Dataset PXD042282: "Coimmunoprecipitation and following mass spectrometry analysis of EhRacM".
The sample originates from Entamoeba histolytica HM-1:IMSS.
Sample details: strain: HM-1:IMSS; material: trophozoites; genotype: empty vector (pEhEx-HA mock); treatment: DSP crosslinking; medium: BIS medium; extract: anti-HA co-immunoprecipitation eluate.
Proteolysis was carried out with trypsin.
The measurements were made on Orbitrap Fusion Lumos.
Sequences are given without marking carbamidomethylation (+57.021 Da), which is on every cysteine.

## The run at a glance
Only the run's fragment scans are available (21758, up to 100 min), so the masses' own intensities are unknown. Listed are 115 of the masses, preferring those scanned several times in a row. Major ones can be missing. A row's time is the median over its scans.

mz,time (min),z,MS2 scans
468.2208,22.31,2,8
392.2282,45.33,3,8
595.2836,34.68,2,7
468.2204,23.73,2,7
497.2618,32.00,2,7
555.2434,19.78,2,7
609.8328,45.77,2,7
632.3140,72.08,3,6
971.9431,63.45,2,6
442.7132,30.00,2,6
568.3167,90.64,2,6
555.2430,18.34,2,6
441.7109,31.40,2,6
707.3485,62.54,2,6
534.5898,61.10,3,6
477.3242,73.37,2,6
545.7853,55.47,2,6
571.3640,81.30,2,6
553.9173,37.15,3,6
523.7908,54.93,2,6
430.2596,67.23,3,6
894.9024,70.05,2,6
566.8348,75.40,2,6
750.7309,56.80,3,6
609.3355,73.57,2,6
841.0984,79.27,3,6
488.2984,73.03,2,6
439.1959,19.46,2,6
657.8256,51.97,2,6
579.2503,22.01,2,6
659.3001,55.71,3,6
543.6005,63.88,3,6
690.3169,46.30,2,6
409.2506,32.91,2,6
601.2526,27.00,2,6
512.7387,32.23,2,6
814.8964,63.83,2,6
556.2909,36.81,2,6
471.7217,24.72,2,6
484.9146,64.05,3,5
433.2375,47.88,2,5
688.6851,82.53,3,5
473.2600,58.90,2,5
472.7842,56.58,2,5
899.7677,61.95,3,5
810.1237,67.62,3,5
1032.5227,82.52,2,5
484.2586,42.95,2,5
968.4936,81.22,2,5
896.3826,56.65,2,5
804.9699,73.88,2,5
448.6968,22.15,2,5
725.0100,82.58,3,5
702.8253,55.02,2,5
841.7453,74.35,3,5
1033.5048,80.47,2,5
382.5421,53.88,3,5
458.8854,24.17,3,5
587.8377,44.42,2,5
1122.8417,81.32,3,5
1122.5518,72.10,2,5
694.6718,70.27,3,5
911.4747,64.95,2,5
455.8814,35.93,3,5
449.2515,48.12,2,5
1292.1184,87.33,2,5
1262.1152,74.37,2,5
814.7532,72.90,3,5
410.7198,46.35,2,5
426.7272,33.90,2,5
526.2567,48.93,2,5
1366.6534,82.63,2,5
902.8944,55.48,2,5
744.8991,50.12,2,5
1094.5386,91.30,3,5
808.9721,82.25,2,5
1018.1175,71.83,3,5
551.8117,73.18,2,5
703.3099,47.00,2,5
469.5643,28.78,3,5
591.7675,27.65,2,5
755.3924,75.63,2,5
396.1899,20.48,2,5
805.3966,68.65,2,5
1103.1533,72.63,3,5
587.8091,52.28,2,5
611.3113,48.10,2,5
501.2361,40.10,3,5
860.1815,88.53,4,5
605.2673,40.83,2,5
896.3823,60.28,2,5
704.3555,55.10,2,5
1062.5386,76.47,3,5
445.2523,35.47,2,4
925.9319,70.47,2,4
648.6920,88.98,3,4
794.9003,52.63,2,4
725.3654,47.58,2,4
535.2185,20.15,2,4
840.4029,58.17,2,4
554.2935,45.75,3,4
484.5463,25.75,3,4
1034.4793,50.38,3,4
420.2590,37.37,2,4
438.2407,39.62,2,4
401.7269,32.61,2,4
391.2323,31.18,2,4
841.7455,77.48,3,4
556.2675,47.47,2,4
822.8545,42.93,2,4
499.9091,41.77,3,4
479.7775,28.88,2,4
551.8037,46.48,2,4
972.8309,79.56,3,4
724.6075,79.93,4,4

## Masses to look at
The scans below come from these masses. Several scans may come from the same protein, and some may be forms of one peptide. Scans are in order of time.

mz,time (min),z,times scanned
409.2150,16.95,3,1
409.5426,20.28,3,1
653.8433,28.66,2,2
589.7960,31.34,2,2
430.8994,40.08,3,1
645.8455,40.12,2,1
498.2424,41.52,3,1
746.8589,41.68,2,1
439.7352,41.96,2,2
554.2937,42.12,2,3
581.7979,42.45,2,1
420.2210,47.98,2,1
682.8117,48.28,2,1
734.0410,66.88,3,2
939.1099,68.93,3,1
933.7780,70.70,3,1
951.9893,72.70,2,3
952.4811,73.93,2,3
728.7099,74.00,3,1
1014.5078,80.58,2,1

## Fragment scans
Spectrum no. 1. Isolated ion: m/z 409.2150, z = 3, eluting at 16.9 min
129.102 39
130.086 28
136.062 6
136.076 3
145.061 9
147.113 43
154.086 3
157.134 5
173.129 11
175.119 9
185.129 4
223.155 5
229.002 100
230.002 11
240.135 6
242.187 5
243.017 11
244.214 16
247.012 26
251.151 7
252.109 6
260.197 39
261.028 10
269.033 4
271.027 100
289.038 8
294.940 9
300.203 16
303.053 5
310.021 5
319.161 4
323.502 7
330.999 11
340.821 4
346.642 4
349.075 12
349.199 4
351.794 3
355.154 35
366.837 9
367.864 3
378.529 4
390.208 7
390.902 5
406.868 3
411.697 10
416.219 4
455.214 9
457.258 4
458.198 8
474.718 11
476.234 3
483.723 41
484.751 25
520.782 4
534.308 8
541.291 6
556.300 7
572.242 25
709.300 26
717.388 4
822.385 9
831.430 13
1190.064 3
Top hit: GSLHNGREDIK (very high)
From: Malic enzyme, putative (EHI_044970, A0A8U0WNY6)
Peak assignments: 147.11 y1, 483.72 b9^2, 260.20 y2, 129.10 y1-H2O, 130.09 y1-NH3, 484.75 y8^2, 831.43 y7, 474.72 b9-H2O^2, 145.06 b2, 458.20 int GRED, 390.21 y10^3, 323.50 y8^3, 541.29 y9^2, 240.14 b3-H2O, 242.19 y2-H2O, 717.39 y6, 416.22 y7^2, 476.23 y8-NH3^2

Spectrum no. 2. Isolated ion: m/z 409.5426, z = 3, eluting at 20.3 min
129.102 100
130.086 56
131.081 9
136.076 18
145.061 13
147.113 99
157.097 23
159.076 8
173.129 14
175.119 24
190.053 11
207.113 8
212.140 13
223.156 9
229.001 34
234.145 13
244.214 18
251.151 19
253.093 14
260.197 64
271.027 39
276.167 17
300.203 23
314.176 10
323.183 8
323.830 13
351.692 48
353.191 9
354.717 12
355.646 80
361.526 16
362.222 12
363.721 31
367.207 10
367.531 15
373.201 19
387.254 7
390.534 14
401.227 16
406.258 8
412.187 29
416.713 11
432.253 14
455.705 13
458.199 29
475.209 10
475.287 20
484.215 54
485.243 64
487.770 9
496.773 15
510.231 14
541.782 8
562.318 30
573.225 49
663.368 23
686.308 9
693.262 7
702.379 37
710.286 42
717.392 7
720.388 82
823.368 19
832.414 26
Compared with scan 1, the neutral mass is about 0.98 Da heavier. Shared peaks include that scan's b2, y1, y2 and y6. Shifted by that mass, divided by the ion's charge: that scan's b9^2 to 484.22, y7 to 832.41, y7^2 to 416.71, y8^2 to 485.24, y8^3 to 323.83.
Top hit: GSLHN(+0.98)GREDIK (very high)
From: Malic enzyme, putative (EHI_044970, A0A8U0WNY6)
Peak assignments: 129.10 y1-H2O, 147.11 y1, 260.20 y2, 485.24 y8^2, 130.09 y1-NH3, 484.22 b9^2, 458.20 int N(+0.98)GRE, 832.41 y7, 361.53 y9^3, 390.53 y10^3, 510.23 b5, 323.83 y8^3, 145.06 b2, 416.71 y7^2, 475.21 b9-H2O^2, 541.78 y9^2, 717.39 y6

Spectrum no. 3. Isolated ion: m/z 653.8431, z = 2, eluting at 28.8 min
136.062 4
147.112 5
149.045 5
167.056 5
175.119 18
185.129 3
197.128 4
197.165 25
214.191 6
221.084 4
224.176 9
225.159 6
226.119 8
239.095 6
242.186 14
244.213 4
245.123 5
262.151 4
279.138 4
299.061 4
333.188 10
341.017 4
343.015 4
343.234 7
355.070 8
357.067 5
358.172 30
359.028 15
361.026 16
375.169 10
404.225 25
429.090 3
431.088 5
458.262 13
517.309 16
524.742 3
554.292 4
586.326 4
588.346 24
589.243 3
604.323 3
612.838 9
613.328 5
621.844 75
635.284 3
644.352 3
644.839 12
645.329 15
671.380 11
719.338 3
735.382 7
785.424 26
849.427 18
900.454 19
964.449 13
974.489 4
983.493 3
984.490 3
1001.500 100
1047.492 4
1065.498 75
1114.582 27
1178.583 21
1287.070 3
Top hit: KITDNM(+15.99)AIAASR (very high)
From: Malic enzyme, putative (EHI_044970, A0A8U0WNY6)
Peak assignments: 1001.50 y10-CH4SO, 1065.50 y10, 621.84 p-CH4SO^2, 1114.58 y11-CH4SO, 785.42 y8-CH4SO, 404.23 y4, 588.35 y6, 1178.58 y11, 900.45 y9-CH4SO, 849.43 y8, 175.12 y1, 517.31 y5, 645.33 p-NH3^2, 242.19 b2, 458.26 b4, 964.45 y9, 644.84 p-H2O^2, 671.38 y7-CH4SO, 333.19 y3, 224.18 b2-H2O, 343.23 b3, 735.38 y7, 225.16 b2-NH3, 214.19 a2, 245.12 y2-NH3, 1047.49 y10-H2O, 262.15 y2, 974.49 b9, 554.29 b5-H2O, 185.13 int AI, 524.74 y10-NH3^2, 719.34 b6

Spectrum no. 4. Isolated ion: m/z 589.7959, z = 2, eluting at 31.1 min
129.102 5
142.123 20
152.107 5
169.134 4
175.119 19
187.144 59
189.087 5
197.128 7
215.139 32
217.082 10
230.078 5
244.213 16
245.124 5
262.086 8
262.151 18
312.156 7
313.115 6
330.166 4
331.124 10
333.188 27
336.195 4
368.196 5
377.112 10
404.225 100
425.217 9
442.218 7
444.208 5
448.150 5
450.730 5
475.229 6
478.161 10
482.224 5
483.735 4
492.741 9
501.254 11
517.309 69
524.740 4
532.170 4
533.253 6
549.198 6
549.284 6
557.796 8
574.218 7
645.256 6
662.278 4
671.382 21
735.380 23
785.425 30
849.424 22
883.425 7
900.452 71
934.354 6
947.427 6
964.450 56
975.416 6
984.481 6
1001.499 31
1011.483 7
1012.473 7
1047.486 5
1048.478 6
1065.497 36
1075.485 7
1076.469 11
Relative to scan 3, the neutral mass is about 128.09 Da lighter. The peaks in common include scan 3's y2, y3, y4, y5, y7, y8, y9 and y10. Moved by the same mass: scan 3's b3 to 215.14 (b2 here), b4 to 330.17 (b3 here).
Top hit: ITDNM(+15.99)AIAASR (very high)
From: Malic enzyme, putative (EHI_044970, A0A8U0WNY6)
Peak assignments: 404.23 y4, 900.45 y9-CH4SO, 517.31 y5, 187.14 a2, 964.45 y9, 1065.50 y10, 215.14 b2, 1001.50 y10-CH4SO, 785.43 y8-CH4SO, 333.19 y3, 735.38 y7, 849.42 y8, 671.38 y7-CH4SO, 175.12 y1, 262.15 y2, 501.25 y10-CH4SO^2, 377.11 int DNM(+15.99), 478.16 int TDNM(+15.99), 331.12 int TDN, 217.08 int TD, 425.22 y8^2, 557.80 p-CH4SO^2, 262.09 int NM(+15.99), 197.13 b2-H2O, 574.22 b5-NH3, 312.16 b3-H2O, 1048.48 y10-NH3, 947.43 y9-NH3, 313.12 int TDN-H2O, 533.25 y10^2, 645.26 b6-NH3, 230.08 int DN, 1047.49 y10-H2O, 444.21 b4, 448.15 int DNM(+15.99)A, 189.09 int TD-CO, 245.12 y2-NH3, 368.20 y7^2, 336.20 y7-CH4SO^2, 662.28 b6, 524.74 y10-NH3^2, 330.17 b3

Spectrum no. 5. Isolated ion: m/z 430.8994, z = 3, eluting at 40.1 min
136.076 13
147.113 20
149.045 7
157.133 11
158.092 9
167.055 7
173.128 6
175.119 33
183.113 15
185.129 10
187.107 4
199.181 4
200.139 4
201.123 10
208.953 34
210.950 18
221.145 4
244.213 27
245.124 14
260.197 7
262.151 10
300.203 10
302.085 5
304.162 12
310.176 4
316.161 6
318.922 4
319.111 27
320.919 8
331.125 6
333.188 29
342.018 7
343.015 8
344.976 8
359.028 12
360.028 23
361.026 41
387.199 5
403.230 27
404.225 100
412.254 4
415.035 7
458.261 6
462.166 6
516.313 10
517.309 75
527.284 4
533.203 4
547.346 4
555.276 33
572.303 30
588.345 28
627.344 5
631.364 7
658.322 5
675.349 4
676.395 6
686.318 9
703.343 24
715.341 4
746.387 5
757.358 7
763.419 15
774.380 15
Compared with scan 3, this peptide measures about 16.00 Da lighter. The peaks in common include that scan's b4, y1, y2, y3, y4, y5 and y6. Shifted by that mass: scan 3's b6 to 703.34.
Top hit: KITDNMAIAASR (very high)
From: Malic enzyme, putative (EHI_044970, A0A8U0WNY6)
Peak assignments: 404.23 y4, 517.31 y5, 555.28 b5-NH3, 175.12 y1, 572.30 b5, 333.19 y3, 588.35 y6, 703.34 b6, 774.38 b7, 245.12 y2-NH3, 157.13 int AI-CO, 185.13 int AI, 262.15 y2, 686.32 b6-NH3, 158.09 y1-NH3, 757.36 b7-NH3, 458.26 b4, 462.17 int TDNM, 331.13 int TDN, 316.16 y3-NH3, 387.20 y4-NH3, 746.39 a7, 675.35 a6

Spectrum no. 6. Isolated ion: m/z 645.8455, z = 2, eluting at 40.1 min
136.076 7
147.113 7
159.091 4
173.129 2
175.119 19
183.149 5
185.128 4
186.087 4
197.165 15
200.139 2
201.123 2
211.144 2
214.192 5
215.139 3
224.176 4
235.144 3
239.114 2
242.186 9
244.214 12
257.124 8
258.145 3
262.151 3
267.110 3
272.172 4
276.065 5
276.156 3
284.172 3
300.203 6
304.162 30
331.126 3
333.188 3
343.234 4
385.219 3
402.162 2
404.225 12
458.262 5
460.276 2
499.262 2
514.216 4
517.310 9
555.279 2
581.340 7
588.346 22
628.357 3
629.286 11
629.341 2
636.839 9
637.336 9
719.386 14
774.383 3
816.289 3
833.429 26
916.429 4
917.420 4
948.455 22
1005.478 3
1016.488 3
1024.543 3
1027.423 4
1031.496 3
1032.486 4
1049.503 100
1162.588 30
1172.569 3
Same neutral mass as scan 5, in a different charge state and at about the same time. The peaks in common include that scan's b4, b7, y1, y2, y3, y4, y5 and y6.
Top hit: KITDNMAIAASR (very high)
From: Malic enzyme, putative (EHI_044970, A0A8U0WNY6)
Peak assignments: 1049.50 y10, 1162.59 y11, 833.43 y8, 588.35 y6, 948.46 y9, 175.12 y1, 719.39 y7, 404.23 y4, 242.19 b2, 637.34 p-NH3^2, 517.31 y5, 636.84 p-H2O^2, 214.19 a2, 458.26 b4, 224.18 b2-H2O, 185.13 int AI, 1032.49 y10-NH3, 343.23 b3, 333.19 y3, 215.14 int IT, 262.15 y2, 331.13 int TDN, 1031.50 y10-H2O, 774.38 b7, 555.28 b5-NH3

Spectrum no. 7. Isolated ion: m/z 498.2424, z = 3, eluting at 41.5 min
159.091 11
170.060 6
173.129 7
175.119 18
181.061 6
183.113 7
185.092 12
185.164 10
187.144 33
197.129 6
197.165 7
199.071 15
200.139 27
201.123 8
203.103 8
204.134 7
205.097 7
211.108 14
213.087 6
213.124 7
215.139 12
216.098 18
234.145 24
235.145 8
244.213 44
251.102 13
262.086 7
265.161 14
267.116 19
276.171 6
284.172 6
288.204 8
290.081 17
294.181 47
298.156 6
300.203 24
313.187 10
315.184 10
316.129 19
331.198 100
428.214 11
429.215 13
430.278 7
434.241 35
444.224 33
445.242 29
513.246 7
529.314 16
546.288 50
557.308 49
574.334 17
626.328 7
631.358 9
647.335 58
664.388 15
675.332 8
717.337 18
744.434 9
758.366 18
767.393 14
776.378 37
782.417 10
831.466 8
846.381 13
Top hit: KWEICETTNPSK (very high)
From: Malic enzyme, putative (EHI_044970, A0A8U0WNY6)
Peak assignments: 331.20 y3, 647.34 y6, 546.29 y5, 557.31 b4, 776.38 y7, 444.22 b3, 445.24 y4, 234.15 y2, 316.13 int WE, 758.37 y7-H2O, 216.10 int TN, 717.34 b5, 290.08 int CE, 529.31 a4, 846.38 b6, 429.22 int WEI, 185.09 int PS, 428.21 y4-NH3, 159.09 imm. W, 313.19 y3-H2O, 315.18 b2, 203.10 int TT, 262.09 int CE-CO, 298.16 b2-NH3

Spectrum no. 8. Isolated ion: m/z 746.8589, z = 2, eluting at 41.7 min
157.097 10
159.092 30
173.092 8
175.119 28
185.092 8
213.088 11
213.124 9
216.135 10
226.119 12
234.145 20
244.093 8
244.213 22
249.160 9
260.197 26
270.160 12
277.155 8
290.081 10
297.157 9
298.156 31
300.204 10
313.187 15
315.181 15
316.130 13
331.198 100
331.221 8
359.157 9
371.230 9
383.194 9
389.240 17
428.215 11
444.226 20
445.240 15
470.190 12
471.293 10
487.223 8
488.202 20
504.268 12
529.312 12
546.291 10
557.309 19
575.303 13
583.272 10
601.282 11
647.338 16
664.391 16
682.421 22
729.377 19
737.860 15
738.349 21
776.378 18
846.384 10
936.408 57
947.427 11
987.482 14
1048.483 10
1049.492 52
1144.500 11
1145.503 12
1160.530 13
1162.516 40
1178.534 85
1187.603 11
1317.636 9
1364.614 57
The same neutral mass as scan 7, in a different charge state and at about the same time. The peaks in common include scan 7's b4, b6, y2, y3, y4, y5, y6 and y7.
Top hit: KWEICETTNPSK (very high)
From: Malic enzyme, putative (EHI_044970, A0A8U0WNY6)
Peak assignments: 331.20 y3, 1178.53 y10, 1364.61 y11, 936.41 y8, 1049.49 y9, 1162.52 b9, 298.16 b2-NH3, 159.09 imm. W, 738.35 p-NH3^2, 444.23 b3, 234.15 y2, 557.31 b4, 776.38 y7, 647.34 y6, 313.19 y3-H2O, 445.24 y4, 737.86 p-H2O^2, 315.18 b2, 316.13 int WE, 1160.53 y10-H2O, 529.31 a4, 1145.50 b9-NH3, 1144.50 b9-H2O, 947.43 b7, 428.22 y4-NH3, 546.29 y5, 290.08 int CE, 846.38 b6, 157.10 int PS-CO, 1048.48 b8, 216.14 y2-H2O, 185.09 int PS

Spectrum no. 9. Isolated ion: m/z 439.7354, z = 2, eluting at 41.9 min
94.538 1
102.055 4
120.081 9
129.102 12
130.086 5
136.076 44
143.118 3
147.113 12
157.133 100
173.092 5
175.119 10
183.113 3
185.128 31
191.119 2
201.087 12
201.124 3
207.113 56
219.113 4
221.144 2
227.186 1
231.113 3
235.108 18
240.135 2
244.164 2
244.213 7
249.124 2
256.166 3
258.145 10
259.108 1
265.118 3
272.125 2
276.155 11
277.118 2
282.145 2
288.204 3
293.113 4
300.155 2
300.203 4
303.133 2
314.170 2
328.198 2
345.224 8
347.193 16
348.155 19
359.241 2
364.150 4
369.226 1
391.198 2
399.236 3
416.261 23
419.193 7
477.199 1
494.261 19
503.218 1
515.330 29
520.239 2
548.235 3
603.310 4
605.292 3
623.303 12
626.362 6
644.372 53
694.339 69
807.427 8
Top hit: ALAEFAEK (very high)
From: Malic enzyme, putative (EHI_044970, A0A8U0WNY6)
Peak assignments: 157.13 a2, 694.34 y6, 185.13 b2, 348.16 int AEF, 494.26 y4, 347.19 y3, 129.10 y1-H2O, 623.30 y5, 147.11 y1, 201.09 int AE, 276.16 y2, 258.15 y2-H2O, 120.08 imm. F, 807.43 y7, 419.19 int AEFA, 173.09 int AE-CO, 130.09 y1-NH3, 102.06 imm. E, 603.31 b6, 219.11 int FA, 256.17 b3, 605.29 y5-H2O, 277.12 int EF, 249.12 int EF-CO, 314.17 int LAE, 191.12 int FA-CO, 259.11 int EF-H2O, 477.20 int EFAE

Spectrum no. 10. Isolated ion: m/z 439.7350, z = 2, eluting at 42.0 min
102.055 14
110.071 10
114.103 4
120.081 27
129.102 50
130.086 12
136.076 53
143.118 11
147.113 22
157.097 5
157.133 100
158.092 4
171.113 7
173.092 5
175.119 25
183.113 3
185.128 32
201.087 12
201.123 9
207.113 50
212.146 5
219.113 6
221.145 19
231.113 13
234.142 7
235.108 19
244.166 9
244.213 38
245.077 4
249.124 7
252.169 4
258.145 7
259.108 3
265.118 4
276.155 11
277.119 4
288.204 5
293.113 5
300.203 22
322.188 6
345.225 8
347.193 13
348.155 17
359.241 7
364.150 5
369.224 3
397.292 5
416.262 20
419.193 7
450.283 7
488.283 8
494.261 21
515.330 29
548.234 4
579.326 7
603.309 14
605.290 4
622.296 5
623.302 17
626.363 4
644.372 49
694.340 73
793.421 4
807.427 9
The same precursor as scan 9 and at about the same time. Shared peaks include scan 9's b6, y1, y2, y3, y4, y5, y6 and y7.
Top hit: ALAEFAEK (very high)
From: Malic enzyme, putative (EHI_044970, A0A8U0WNY6)
Peak assignments: 157.13 a2, 694.34 y6, 129.10 y1-H2O, 185.13 b2, 120.08 imm. F, 147.11 y1, 494.26 y4, 623.30 y5, 348.16 int AEF, 102.06 imm. E, 603.31 b6, 347.19 y3, 130.09 y1-NH3, 276.16 y2, 807.43 y7, 258.15 y2-H2O, 419.19 int AEFA, 605.29 y5-H2O

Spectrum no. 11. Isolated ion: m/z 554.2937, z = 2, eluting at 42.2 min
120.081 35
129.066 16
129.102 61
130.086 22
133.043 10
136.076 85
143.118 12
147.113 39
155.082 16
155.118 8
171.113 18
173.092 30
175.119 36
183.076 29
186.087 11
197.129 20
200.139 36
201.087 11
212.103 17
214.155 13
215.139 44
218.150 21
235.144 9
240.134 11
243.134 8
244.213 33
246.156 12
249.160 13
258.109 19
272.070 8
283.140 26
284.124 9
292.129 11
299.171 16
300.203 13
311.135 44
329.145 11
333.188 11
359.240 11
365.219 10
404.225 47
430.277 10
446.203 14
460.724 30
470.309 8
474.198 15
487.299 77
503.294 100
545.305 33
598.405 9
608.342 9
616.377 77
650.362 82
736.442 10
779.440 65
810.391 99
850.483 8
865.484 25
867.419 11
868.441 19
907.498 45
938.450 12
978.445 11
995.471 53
Top hit: EAGAYIVATGR (very high)
From: Malic enzyme, putative (EHI_044970, A0A8U0WNY6)
Peak assignments: 503.29 y5, 136.08 imm. Y, 616.38 y6, 779.44 y7, 404.23 y4, 907.50 y9, 311.14 b4-H2O, 175.12 y1, 173.09 a2, 183.08 b2-H2O, 258.11 b3, 474.20 b5-H2O, 329.15 b4, 333.19 y3, 292.13 int GAY, 201.09 b2, 850.48 y8

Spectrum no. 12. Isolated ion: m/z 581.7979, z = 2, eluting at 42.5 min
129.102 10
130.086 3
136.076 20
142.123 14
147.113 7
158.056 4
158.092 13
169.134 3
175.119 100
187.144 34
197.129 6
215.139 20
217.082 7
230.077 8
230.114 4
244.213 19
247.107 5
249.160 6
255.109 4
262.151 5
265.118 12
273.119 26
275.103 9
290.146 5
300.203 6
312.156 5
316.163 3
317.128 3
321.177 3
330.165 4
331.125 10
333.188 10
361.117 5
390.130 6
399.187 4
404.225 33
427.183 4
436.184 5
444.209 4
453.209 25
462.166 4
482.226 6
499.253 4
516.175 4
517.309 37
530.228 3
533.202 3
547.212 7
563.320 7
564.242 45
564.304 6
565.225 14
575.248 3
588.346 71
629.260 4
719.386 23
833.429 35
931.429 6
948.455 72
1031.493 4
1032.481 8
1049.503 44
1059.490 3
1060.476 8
Relative to scan 4, this peptide measures about 16.00 Da lighter. Recurring here: that scan's b2, b3, b4, y1, y2, y3, y4 and y5. Shifted by that mass: that scan's y7 to 719.39, y8 to 833.43, y9 to 948.46, y10 to 1049.50.
Top hit: ITDNMAIAASR (very high)
From: Malic enzyme, putative (EHI_044970, A0A8U0WNY6)
Peak assignments: 175.12 y1, 948.46 y9, 588.35 y6, 1049.50 y10, 517.31 y5, 833.43 y8, 187.14 a2, 404.23 y4, 719.39 y7, 215.14 b2, 158.09 y1-NH3, 333.19 y3, 331.13 int TDN, 230.08 int DN, 1032.48 y10-NH3, 217.08 int TD, 197.13 b2-H2O, 931.43 y9-NH3, 312.16 b3-H2O, 262.15 y2, 361.12 int DNM, 444.21 b4, 462.17 int TDNM, 230.11 int AAS, 629.26 b6-NH3, 1031.49 y10-H2O, 330.17 b3, 427.18 b4-NH3, 316.16 y3-NH3, 317.13 int NMA, 575.25 b5

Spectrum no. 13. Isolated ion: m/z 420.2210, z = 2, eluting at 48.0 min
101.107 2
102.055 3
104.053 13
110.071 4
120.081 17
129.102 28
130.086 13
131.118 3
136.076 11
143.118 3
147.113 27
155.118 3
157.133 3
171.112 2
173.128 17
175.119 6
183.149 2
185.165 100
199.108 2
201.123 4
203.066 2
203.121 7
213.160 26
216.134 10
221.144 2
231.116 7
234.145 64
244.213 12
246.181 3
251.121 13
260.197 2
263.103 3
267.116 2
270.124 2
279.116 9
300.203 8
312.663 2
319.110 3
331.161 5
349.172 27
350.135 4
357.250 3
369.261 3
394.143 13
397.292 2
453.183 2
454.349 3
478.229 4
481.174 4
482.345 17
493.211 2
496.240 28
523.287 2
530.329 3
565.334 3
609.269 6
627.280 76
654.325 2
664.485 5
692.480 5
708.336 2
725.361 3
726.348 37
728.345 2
Top hit: IVMFDSK (very high)
From: Malic enzyme, putative (EHI_044970, A0A8U0WNY6)
Peak assignments: 185.17 a2, 627.28 y5, 234.15 y2, 726.35 y6, 496.24 y4, 129.10 y1-H2O, 147.11 y1, 349.17 y3, 213.16 b2, 120.08 imm. F, 130.09 y1-NH3, 394.14 int MFD, 104.05 imm. M, 251.12 int MF-CO, 216.13 y2-H2O, 279.12 int MF, 203.12 int VM-CO, 231.12 int VM, 609.27 y5-H2O, 331.16 y3-H2O, 481.17 int MFDS, 478.23 y4-H2O, 350.14 int FDS, 263.10 int FD, 101.11 imm. K, 203.07 int DS, 493.21 int VMFD, 708.34 y6-H2O

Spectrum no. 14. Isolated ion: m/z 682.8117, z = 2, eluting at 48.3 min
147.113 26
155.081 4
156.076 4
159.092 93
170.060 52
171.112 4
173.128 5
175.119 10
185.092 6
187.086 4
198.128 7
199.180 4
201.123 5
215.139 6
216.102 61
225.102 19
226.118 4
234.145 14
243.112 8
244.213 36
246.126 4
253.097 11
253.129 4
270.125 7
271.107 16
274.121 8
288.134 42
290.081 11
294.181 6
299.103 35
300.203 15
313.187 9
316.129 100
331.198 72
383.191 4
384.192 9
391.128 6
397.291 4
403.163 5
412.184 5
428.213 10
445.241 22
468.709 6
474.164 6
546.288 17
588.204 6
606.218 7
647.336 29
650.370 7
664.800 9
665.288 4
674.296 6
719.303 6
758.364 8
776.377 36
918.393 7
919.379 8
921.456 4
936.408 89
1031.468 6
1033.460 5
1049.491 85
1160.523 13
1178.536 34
Compared with scan 8, this peptide measures about 128.09 Da lighter. The peaks in common include that scan's y3, y4, y5, y6, y7, y8, y9 and y10. Shifted by that mass: scan 8's b3 to 316.13 (b2 here).
Top hit: WEICETTNPSK (very high)
From: Malic enzyme, putative (EHI_044970, A0A8U0WNY6)
Peak assignments: 316.13 b2, 159.09 imm. W, 936.41 y8, 1049.49 y9, 331.20 y3, 288.13 a2, 776.38 y7, 1178.54 y10, 647.34 y6, 147.11 y1, 445.24 y4, 546.29 y5, 234.15 y2, 1160.52 y10-H2O, 290.08 int CE, 428.21 y4-NH3, 313.19 y3-H2O, 919.38 y8-NH3, 274.12 int IC, 758.36 y7-H2O, 918.39 y8-H2O, 468.71 y8^2, 674.30 p-NH3^2, 185.09 int PS, 391.13 int CET, 403.16 int EIC, 246.13 int IC-CO

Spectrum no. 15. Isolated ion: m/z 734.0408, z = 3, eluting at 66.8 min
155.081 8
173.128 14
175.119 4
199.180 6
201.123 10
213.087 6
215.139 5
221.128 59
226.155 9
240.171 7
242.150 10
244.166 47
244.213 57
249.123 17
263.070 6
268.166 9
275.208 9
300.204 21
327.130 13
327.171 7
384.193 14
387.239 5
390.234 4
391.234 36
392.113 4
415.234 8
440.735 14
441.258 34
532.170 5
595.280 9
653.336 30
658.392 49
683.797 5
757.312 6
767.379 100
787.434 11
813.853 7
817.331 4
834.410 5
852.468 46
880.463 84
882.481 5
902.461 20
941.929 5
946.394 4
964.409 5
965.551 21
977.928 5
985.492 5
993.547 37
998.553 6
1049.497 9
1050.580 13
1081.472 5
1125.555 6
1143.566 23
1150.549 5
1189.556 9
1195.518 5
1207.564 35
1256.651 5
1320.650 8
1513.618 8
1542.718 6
Top hit: RGINPDNIIGTM(+15.99)DEPGIFPK (very high)
From: Malic enzyme, putative (EHI_044970, A0A8U0WNY6)
Peak assignments: 767.38 b7, 880.46 b8, 658.39 y6, 244.17 y2, 852.47 a8, 993.55 b9, 391.23 y3, 1207.56 y11, 441.26 b4, 653.34 b6, 1143.57 y11-CH4SO, 965.55 a9, 902.46 y8, 384.19 b7^2, 440.74 b8^2, 327.13 int NPD, 787.43 y7, 268.17 int PGI, 1189.56 y11-H2O, 1049.50 y9, 595.28 y11-H2O^2, 226.16 y2-H2O, 415.23 int PGIF, 155.08 int PG, 1320.65 y12, 327.17 b6^2, 263.07 int M(+15.99)D, 1542.72 b14, 213.09 int PD, 985.49 y9-CH4SO, 1256.65 y12-CH4SO, 1150.55 y10, 392.11 int M(+15.99)DE

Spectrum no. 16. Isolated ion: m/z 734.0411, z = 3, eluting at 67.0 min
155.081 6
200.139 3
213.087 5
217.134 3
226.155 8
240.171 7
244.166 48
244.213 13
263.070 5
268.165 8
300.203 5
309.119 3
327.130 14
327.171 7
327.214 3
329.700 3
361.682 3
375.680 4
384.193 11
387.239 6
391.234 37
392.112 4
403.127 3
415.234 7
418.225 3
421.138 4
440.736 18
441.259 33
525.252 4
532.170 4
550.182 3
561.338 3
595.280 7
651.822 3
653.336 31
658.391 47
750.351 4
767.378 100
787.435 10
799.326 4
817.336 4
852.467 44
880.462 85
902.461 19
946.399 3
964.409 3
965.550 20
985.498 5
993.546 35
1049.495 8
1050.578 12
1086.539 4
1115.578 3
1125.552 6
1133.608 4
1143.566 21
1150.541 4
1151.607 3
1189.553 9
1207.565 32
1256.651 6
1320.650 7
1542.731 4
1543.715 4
Same precursor as scan 15 and at about the same time. The peaks in common include scan 15's y3, y6, y7, y8, y9, y10, y11 and y12.
Top hit: RGINPDNIIGTM(+15.99)DEPGIFPK (very high)
From: Malic enzyme, putative (EHI_044970, A0A8U0WNY6)
Peak assignments: 767.38 b7, 880.46 b8, 244.17 y2, 658.39 y6, 852.47 a8, 391.23 y3, 993.55 b9, 441.26 b4, 1207.57 y11, 653.34 b6, 1143.57 y11-CH4SO, 965.55 a9, 902.46 y8, 440.74 b8^2, 327.13 int NPD, 384.19 b7^2, 787.44 y7, 1189.55 y11-H2O, 268.17 int PGI, 1049.50 y9, 226.16 y2-H2O, 1320.65 y12, 595.28 y11-H2O^2, 415.23 int PGIF, 327.17 b6^2, 155.08 int PG, 1256.65 y12-CH4SO, 213.09 int PD, 263.07 int M(+15.99)D, 985.50 y9-CH4SO, 1150.54 y10, 392.11 int M(+15.99)DE, 421.14 int GTM(+15.99)D, 1542.73 b14, 750.35 b7-NH3, 525.25 y9^2, 1086.54 y10-CH4SO, 1133.61 b11-H2O, 375.68 b7-NH3^2, 327.21 b3, 651.82 y12-H2O^2, 1151.61 b11, 561.34 y5, 329.70 y6^2

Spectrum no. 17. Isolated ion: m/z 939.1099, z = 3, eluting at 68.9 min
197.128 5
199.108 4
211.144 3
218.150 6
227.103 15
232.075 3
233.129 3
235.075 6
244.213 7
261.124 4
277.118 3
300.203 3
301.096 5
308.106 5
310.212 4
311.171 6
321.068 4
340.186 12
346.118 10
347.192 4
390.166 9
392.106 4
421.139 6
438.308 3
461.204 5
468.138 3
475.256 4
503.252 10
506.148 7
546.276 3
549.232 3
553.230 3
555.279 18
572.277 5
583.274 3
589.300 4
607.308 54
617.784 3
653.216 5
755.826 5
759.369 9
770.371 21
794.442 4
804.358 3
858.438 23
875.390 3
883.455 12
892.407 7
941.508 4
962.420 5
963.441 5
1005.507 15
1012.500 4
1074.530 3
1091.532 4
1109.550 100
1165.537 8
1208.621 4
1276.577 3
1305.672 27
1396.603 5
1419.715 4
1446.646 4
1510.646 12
Top hit: SM(+15.99)GEKPIVFCCANPVPEIYPYEAK (very high)
From: Malic enzyme, putative (EHI_044970, A0A8U0WNY6)
Peak assignments: 1109.55 y9, 607.31 y5, 1305.67 y11, 858.44 b8, 770.37 y6, 555.28 y9^2, 1005.51 b9, 227.10 int PE, 1510.65 b13, 340.19 int PEI, 883.46 y7, 346.12 int CAN, 503.25 b9^2, 759.37 b7, 390.17 int PYE, 1165.54 b10, 506.15 int CCAN, 421.14 b4, 235.08 b2, 218.15 y2, 311.17 int NPV, 461.20 int PYEA, 308.11 int FC, 197.13 int PV, 755.83 b13^2, 1396.60 b12, 1446.65 b13-CH4SO, 1208.62 y10, 321.07 int CC, 794.44 b8-CH4SO, 199.11 int PE-CO, 392.11 int CCA, 1012.50 y8, 1419.72 y12, 261.12 int YP, 310.21 int PIV, 941.51 b9-CH4SO, 347.19 y3, 589.30 y5-H2O, 1091.53 y9-H2O, 232.08 int CA, 211.14 int PI, 583.27 b10^2, 549.23 b5, 438.31 int KPIV, 804.36 b14^2, 553.23 int YPYE, 468.14 int FCC, 233.13 int YP-CO, 546.28 y9-H2O^2

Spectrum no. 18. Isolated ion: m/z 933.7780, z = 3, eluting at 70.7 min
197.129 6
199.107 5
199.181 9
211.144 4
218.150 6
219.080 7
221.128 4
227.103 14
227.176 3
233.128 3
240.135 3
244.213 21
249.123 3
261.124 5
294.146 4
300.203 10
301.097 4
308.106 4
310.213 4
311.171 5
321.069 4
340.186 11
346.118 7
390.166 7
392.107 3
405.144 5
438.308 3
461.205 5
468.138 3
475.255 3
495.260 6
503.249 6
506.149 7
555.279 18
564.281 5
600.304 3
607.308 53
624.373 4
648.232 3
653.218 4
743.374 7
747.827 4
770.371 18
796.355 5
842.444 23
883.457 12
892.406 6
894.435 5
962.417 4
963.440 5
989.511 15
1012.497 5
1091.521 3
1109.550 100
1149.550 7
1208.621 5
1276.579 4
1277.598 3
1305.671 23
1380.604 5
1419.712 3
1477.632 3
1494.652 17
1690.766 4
Against scan 17, the neutral mass is about 16.00 Da lighter. Shared peaks include that scan's y6, y7, y8, y9, y9^2, y10, y11 and y12. Shifted by that mass: scan 17's b2 to 219.08, b4 to 405.14, b7 to 743.37, b8 to 842.44, b9 to 989.51.
Top hit: SMGEKPIVFCCANPVPEIYPYEAK (very high)
From: Malic enzyme, putative (EHI_044970, A0A8U0WNY6)
Peak assignments: 1109.55 y9, 607.31 y5, 842.44 b8, 1305.67 y11, 555.28 y9^2, 770.37 y6, 1494.65 b13, 989.51 b9, 227.10 int PE, 883.46 y7, 340.19 int PEI, 346.12 int CAN, 390.17 int PYE, 1149.55 b10, 743.37 b7, 219.08 b2, 506.15 int CCAN, 197.13 int PV, 218.15 y2, 503.25 int PEIY, 495.26 b9^2, 405.14 b4, 1380.60 b12, 199.11 int PE-CO, 1208.62 y10, 796.36 b14^2, 1012.50 y8, 261.12 int YP, 461.21 int PYEA, 311.17 int NPV, 310.21 int PIV, 308.11 int FC, 211.14 int PI, 747.83 b13^2, 321.07 int CC, 1690.77 b15, 1419.71 y12, 392.11 int CCA, 438.31 int KPIV, 233.13 int YP-CO, 468.14 int FCC, 600.30 int PEIYP, 1477.63 b13-NH3

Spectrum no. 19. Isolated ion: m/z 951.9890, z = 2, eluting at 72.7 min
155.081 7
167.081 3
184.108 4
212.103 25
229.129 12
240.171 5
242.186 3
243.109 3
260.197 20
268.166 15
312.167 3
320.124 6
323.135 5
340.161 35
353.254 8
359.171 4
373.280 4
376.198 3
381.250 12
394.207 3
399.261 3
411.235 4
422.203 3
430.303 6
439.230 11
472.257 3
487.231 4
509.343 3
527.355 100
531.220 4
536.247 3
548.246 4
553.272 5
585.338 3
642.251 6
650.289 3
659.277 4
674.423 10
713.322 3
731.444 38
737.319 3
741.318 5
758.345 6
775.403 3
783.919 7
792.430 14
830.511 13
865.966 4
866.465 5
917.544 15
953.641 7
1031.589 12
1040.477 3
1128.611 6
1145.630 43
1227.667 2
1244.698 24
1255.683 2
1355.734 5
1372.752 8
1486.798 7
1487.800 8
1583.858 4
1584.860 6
Top hit: GDFPNQVNNSVGFPGILK (very high)
From: Malic enzyme, putative (EHI_044970, A0A8U0WNY6)
Peak assignments: 527.36 y5, 1145.63 y11, 731.44 y7, 340.16 int PNQ, 212.10 int PN, 1244.70 y12, 260.20 y2, 917.54 y9, 268.17 int PGI, 792.43 y15^2, 830.51 y8, 1031.59 y10, 381.25 int PGIL, 439.23 int PNQV, 674.42 y6, 1372.75 y13, 1487.80 y14 M+1, 783.92 y15-NH3^2, 1486.80 y14, 155.08 int PG, 320.12 b3, 430.30 y4, 1128.61 y11-NH3, 1584.86 y15 M+1, 758.35 b7, 642.25 b6-NH3, 866.47 y16^2 M+1, 1355.73 y13-NH3, 553.27 int PNQVN, 741.32 b7-NH3, 184.11 int PN-CO, 1583.86 y15, 865.97 y16^2, 531.22 b5, 487.23 int FPNQ, 373.28 y3, 359.17 int FPN, 659.28 b6, 243.11 int NQ, 242.19 y2-H2O, 1227.67 y12-NH3

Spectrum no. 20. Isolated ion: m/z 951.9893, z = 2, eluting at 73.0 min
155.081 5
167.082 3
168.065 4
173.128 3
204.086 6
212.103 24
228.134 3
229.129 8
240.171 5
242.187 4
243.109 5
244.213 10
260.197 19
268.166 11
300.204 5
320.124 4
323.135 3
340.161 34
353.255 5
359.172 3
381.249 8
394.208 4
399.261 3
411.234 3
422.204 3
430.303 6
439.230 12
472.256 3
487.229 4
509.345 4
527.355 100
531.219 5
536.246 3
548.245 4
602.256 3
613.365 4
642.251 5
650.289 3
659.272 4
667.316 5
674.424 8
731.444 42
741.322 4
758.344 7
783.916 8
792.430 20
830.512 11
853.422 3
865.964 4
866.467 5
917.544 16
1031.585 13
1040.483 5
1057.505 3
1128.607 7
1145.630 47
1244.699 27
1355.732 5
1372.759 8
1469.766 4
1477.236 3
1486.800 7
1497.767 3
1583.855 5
Same precursor as scan 19 and at about the same time. Shared peaks include that scan's y10, y11, y12, y13, y14, y15, y15^2 and y16^2.
Top hit: GDFPNQVNNSVGFPGILK (very high)
From: Malic enzyme, putative (EHI_044970, A0A8U0WNY6)
Peak assignments: 527.36 y5, 1145.63 y11, 731.44 y7, 340.16 int PNQ, 1244.70 y12, 212.10 int PN, 792.43 y15^2, 260.20 y2, 917.54 y9, 1031.59 y10, 439.23 int PNQV, 830.51 y8, 268.17 int PGI, 783.92 y15-NH3^2, 1372.76 y13, 381.25 int PGIL, 674.42 y6, 1128.61 y11-NH3, 1486.80 y14, 758.34 b7, 430.30 y4, 866.47 y16^2 M+1, 642.25 b6-NH3, 1355.73 y13-NH3, 155.08 int PG, 243.11 int NQ, 1583.86 y15, 667.32 int PNQVNN, 531.22 b5, 487.23 int FPNQ, 659.27 b6, 741.32 b7-NH3, 865.96 y16^2, 320.12 b3, 242.19 y2-H2O, 1469.77 y14-NH3, 228.13 int QV, 359.17 int FPN

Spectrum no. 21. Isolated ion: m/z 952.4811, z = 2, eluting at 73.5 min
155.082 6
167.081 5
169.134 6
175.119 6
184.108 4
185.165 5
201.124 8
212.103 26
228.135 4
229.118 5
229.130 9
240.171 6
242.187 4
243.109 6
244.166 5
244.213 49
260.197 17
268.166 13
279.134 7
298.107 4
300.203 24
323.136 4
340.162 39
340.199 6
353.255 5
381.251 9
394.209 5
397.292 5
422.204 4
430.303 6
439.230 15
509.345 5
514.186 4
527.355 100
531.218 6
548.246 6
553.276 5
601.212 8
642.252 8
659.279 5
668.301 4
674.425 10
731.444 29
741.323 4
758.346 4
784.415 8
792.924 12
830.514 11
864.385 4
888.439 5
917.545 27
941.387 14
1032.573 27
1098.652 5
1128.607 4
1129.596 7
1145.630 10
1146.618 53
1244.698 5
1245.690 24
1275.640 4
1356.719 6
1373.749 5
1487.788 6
Against scan 20, the neutral mass is about 0.98 Da heavier. Shared peaks include that scan's b7, y2, y4, y5, y6, y7, y8 and y9. Moved by the same mass: that scan's y10 to 1032.57, y11 to 1146.62, y12 to 1245.69, y13 to 1373.75, y14 to 1487.79.
Top hit: GDFPNQVNN(+0.98)SVGFPGILK (very high)
From: Malic enzyme, putative (EHI_044970, A0A8U0WNY6)
Peak assignments: 527.36 y5, 1146.62 y11, 340.16 int PNQ, 731.44 y7, 917.55 y9, 1032.57 y10, 212.10 int PN, 1245.69 y12, 260.20 y2, 439.23 int PNQV, 268.17 int PGI, 792.92 y15^2, 830.51 y8, 674.43 y6, 381.25 int PGIL, 642.25 b6-NH3, 784.42 y15-NH3^2, 1129.60 y11-NH3, 531.22 b5, 1356.72 y13-NH3, 155.08 int PG, 430.30 y4, 1487.79 y14, 243.11 int NQ, 1373.75 y13, 553.28 int PNQVN, 659.28 b6, 1128.61 y11-H2O, 228.14 int QV, 668.30 int PNQVNN(+0.98), 184.11 int PN-CO, 758.35 b7, 741.32 b7-NH3, 242.19 y2-H2O

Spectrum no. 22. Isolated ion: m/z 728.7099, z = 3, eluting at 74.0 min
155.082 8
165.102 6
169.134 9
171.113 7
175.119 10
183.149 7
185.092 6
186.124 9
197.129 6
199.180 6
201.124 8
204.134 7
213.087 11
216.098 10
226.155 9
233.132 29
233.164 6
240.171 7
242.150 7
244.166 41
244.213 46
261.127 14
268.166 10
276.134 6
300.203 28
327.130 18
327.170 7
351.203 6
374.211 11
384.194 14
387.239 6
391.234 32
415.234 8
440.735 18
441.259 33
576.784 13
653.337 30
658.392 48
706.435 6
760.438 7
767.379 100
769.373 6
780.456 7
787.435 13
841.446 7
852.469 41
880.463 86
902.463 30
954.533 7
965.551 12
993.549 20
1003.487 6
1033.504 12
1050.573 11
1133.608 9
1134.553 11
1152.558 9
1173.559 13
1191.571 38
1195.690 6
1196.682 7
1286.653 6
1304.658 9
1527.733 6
Relative to scan 15, the neutral mass is about 15.99 Da lighter. Shared peaks include that scan's b8, b8^2, b9, y2, y3, y6, y7 and y8. Moved by the same mass: scan 15's y9 to 1033.50, y10 to 1134.55, y11 to 1191.57, y12 to 1304.66.
Top hit: RGINPDNIIGTMDEPGIFPK (very high)
From: Malic enzyme, putative (EHI_044970, A0A8U0WNY6)
Peak assignments: 767.38 b7, 880.46 b8, 658.39 y6, 852.47 a8, 244.17 y2, 1191.57 y11, 441.26 b4, 391.23 y3, 902.46 y8, 653.34 b6, 993.55 b9, 440.74 b8^2, 327.13 int NPD, 384.19 b7^2, 1173.56 y11-H2O, 787.44 y7, 965.55 a9, 1033.50 y9, 213.09 int PD, 374.21 y3-NH3, 1134.55 y10, 1050.57 b10, 268.17 int PGI, 1133.61 b11-H2O, 1304.66 y12, 226.16 y2-H2O, 155.08 int PG, 415.23 int PGIF, 171.11 int GI, 327.17 b6^2, 185.09 int PD-CO, 1286.65 y12-H2O

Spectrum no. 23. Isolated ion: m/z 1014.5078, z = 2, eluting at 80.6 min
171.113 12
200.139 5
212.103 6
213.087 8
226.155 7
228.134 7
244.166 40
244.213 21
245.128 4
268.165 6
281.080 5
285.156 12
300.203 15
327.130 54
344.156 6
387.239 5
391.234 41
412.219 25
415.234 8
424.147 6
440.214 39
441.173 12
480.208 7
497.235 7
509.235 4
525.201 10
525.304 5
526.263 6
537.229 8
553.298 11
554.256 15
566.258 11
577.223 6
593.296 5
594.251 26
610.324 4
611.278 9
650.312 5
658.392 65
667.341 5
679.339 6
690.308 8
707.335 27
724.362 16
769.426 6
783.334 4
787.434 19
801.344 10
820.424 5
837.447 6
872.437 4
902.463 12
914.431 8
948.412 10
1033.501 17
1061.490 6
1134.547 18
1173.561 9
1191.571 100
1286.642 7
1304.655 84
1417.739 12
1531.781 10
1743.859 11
Against scan 22, this peptide measures about 156.11 Da lighter. Shared peaks include scan 22's y3, y6, y7, y8, y9, y10, y11 and y12. Shifted by that mass: that scan's b4 to 285.16 (b3 here), b6 to 497.24 (b5 here), b7 to 611.28 (b6 here), b8 to 724.36 (b7 here), b9 to 837.45 (b8 here).
Top hit: GINPDNIIGTMDEPGIFPK (very high)
From: Malic enzyme, putative (EHI_044970, A0A8U0WNY6)
Peak assignments: 1191.57 y11, 1304.66 y12, 658.39 y6, 327.13 int NPD, 391.23 y3, 244.17 y2, 440.21 int INPD, 707.34 b7-NH3, 594.25 b6-NH3, 787.43 y7, 1134.55 y10, 1033.50 y9, 724.36 b7, 441.17 int NPDN, 171.11 b2, 285.16 b3, 902.46 y8, 1417.74 y13, 553.30 int PDNII, 1743.86 y16, 1531.78 y14, 611.28 b6, 1173.56 y11-H2O, 415.23 int PGIF, 213.09 int PD, 226.16 y2-H2O, 497.24 b5, 228.13 int IN, 1286.64 y12-H2O, 480.21 b5-NH3, 769.43 y7-H2O, 268.17 int PGI, 212.10 int NP, 837.45 b8, 200.14 int IN-CO, 820.42 b8-NH3, 245.13 int FP, 610.32 int PDNIIG, 872.44 y16^2

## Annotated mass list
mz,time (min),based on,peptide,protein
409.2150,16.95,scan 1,GSLHNGREDIK,"Malic enzyme, putative (A0A8U0WNY6)"
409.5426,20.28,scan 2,GSLHN(+0.98)GREDIK,"Malic enzyme, putative (A0A8U0WNY6)"
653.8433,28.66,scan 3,KITDNM(+15.99)AIAASR,"Malic enzyme, putative (A0A8U0WNY6)"
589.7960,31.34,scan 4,ITDNM(+15.99)AIAASR,"Malic enzyme, putative (A0A8U0WNY6)"
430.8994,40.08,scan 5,KITDNMAIAASR,"Malic enzyme, putative (A0A8U0WNY6)"
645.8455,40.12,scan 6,KITDNMAIAASR,"Malic enzyme, putative (A0A8U0WNY6)"
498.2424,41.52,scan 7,KWEICETTNPSK,"Malic enzyme, putative (A0A8U0WNY6)"
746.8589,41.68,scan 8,KWEICETTNPSK,"Malic enzyme, putative (A0A8U0WNY6)"
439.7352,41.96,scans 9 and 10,ALAEFAEK,"Malic enzyme, putative (A0A8U0WNY6)"
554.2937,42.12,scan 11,EAGAYIVATGR,"Malic enzyme, putative (A0A8U0WNY6)"
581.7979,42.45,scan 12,ITDNMAIAASR,"Malic enzyme, putative (A0A8U0WNY6)"
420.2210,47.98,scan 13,IVMFDSK,"Malic enzyme, putative (A0A8U0WNY6)"
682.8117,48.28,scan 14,WEICETTNPSK,"Malic enzyme, putative (A0A8U0WNY6)"
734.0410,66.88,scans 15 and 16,RGINPDNIIGTM(+15.99)DEPGIFPK,"Malic enzyme, putative (A0A8U0WNY6)"
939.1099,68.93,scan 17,SM(+15.99)GEKPIVFCCANPVPEIYPYEAK,"Malic enzyme, putative (A0A8U0WNY6)"
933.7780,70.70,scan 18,SMGEKPIVFCCANPVPEIYPYEAK,"Malic enzyme, putative (A0A8U0WNY6)"
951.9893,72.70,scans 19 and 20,GDFPNQVNNSVGFPGILK,"Malic enzyme, putative (A0A8U0WNY6)"
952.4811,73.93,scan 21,GDFPNQVNN(+0.98)SVGFPGILK,"Malic enzyme, putative (A0A8U0WNY6)"
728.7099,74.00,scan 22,RGINPDNIIGTMDEPGIFPK,"Malic enzyme, putative (A0A8U0WNY6)"
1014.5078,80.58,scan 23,GINPDNIIGTMDEPGIFPK,"Malic enzyme, putative (A0A8U0WNY6)"

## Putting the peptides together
- Scans 1, 2, 3, 4, 5, 6, 7, 8, 9, 10, 11, 12, 13, 14, 15, 16, 17, 18, 19, 20, 21, 22 and 23: 12 peptides of Malic enzyme, putative (EHI_044970, A0A8U0WNY6). These scans cover residues 248-265, 273-284, 316-368 and 377-416 of its 487 residues.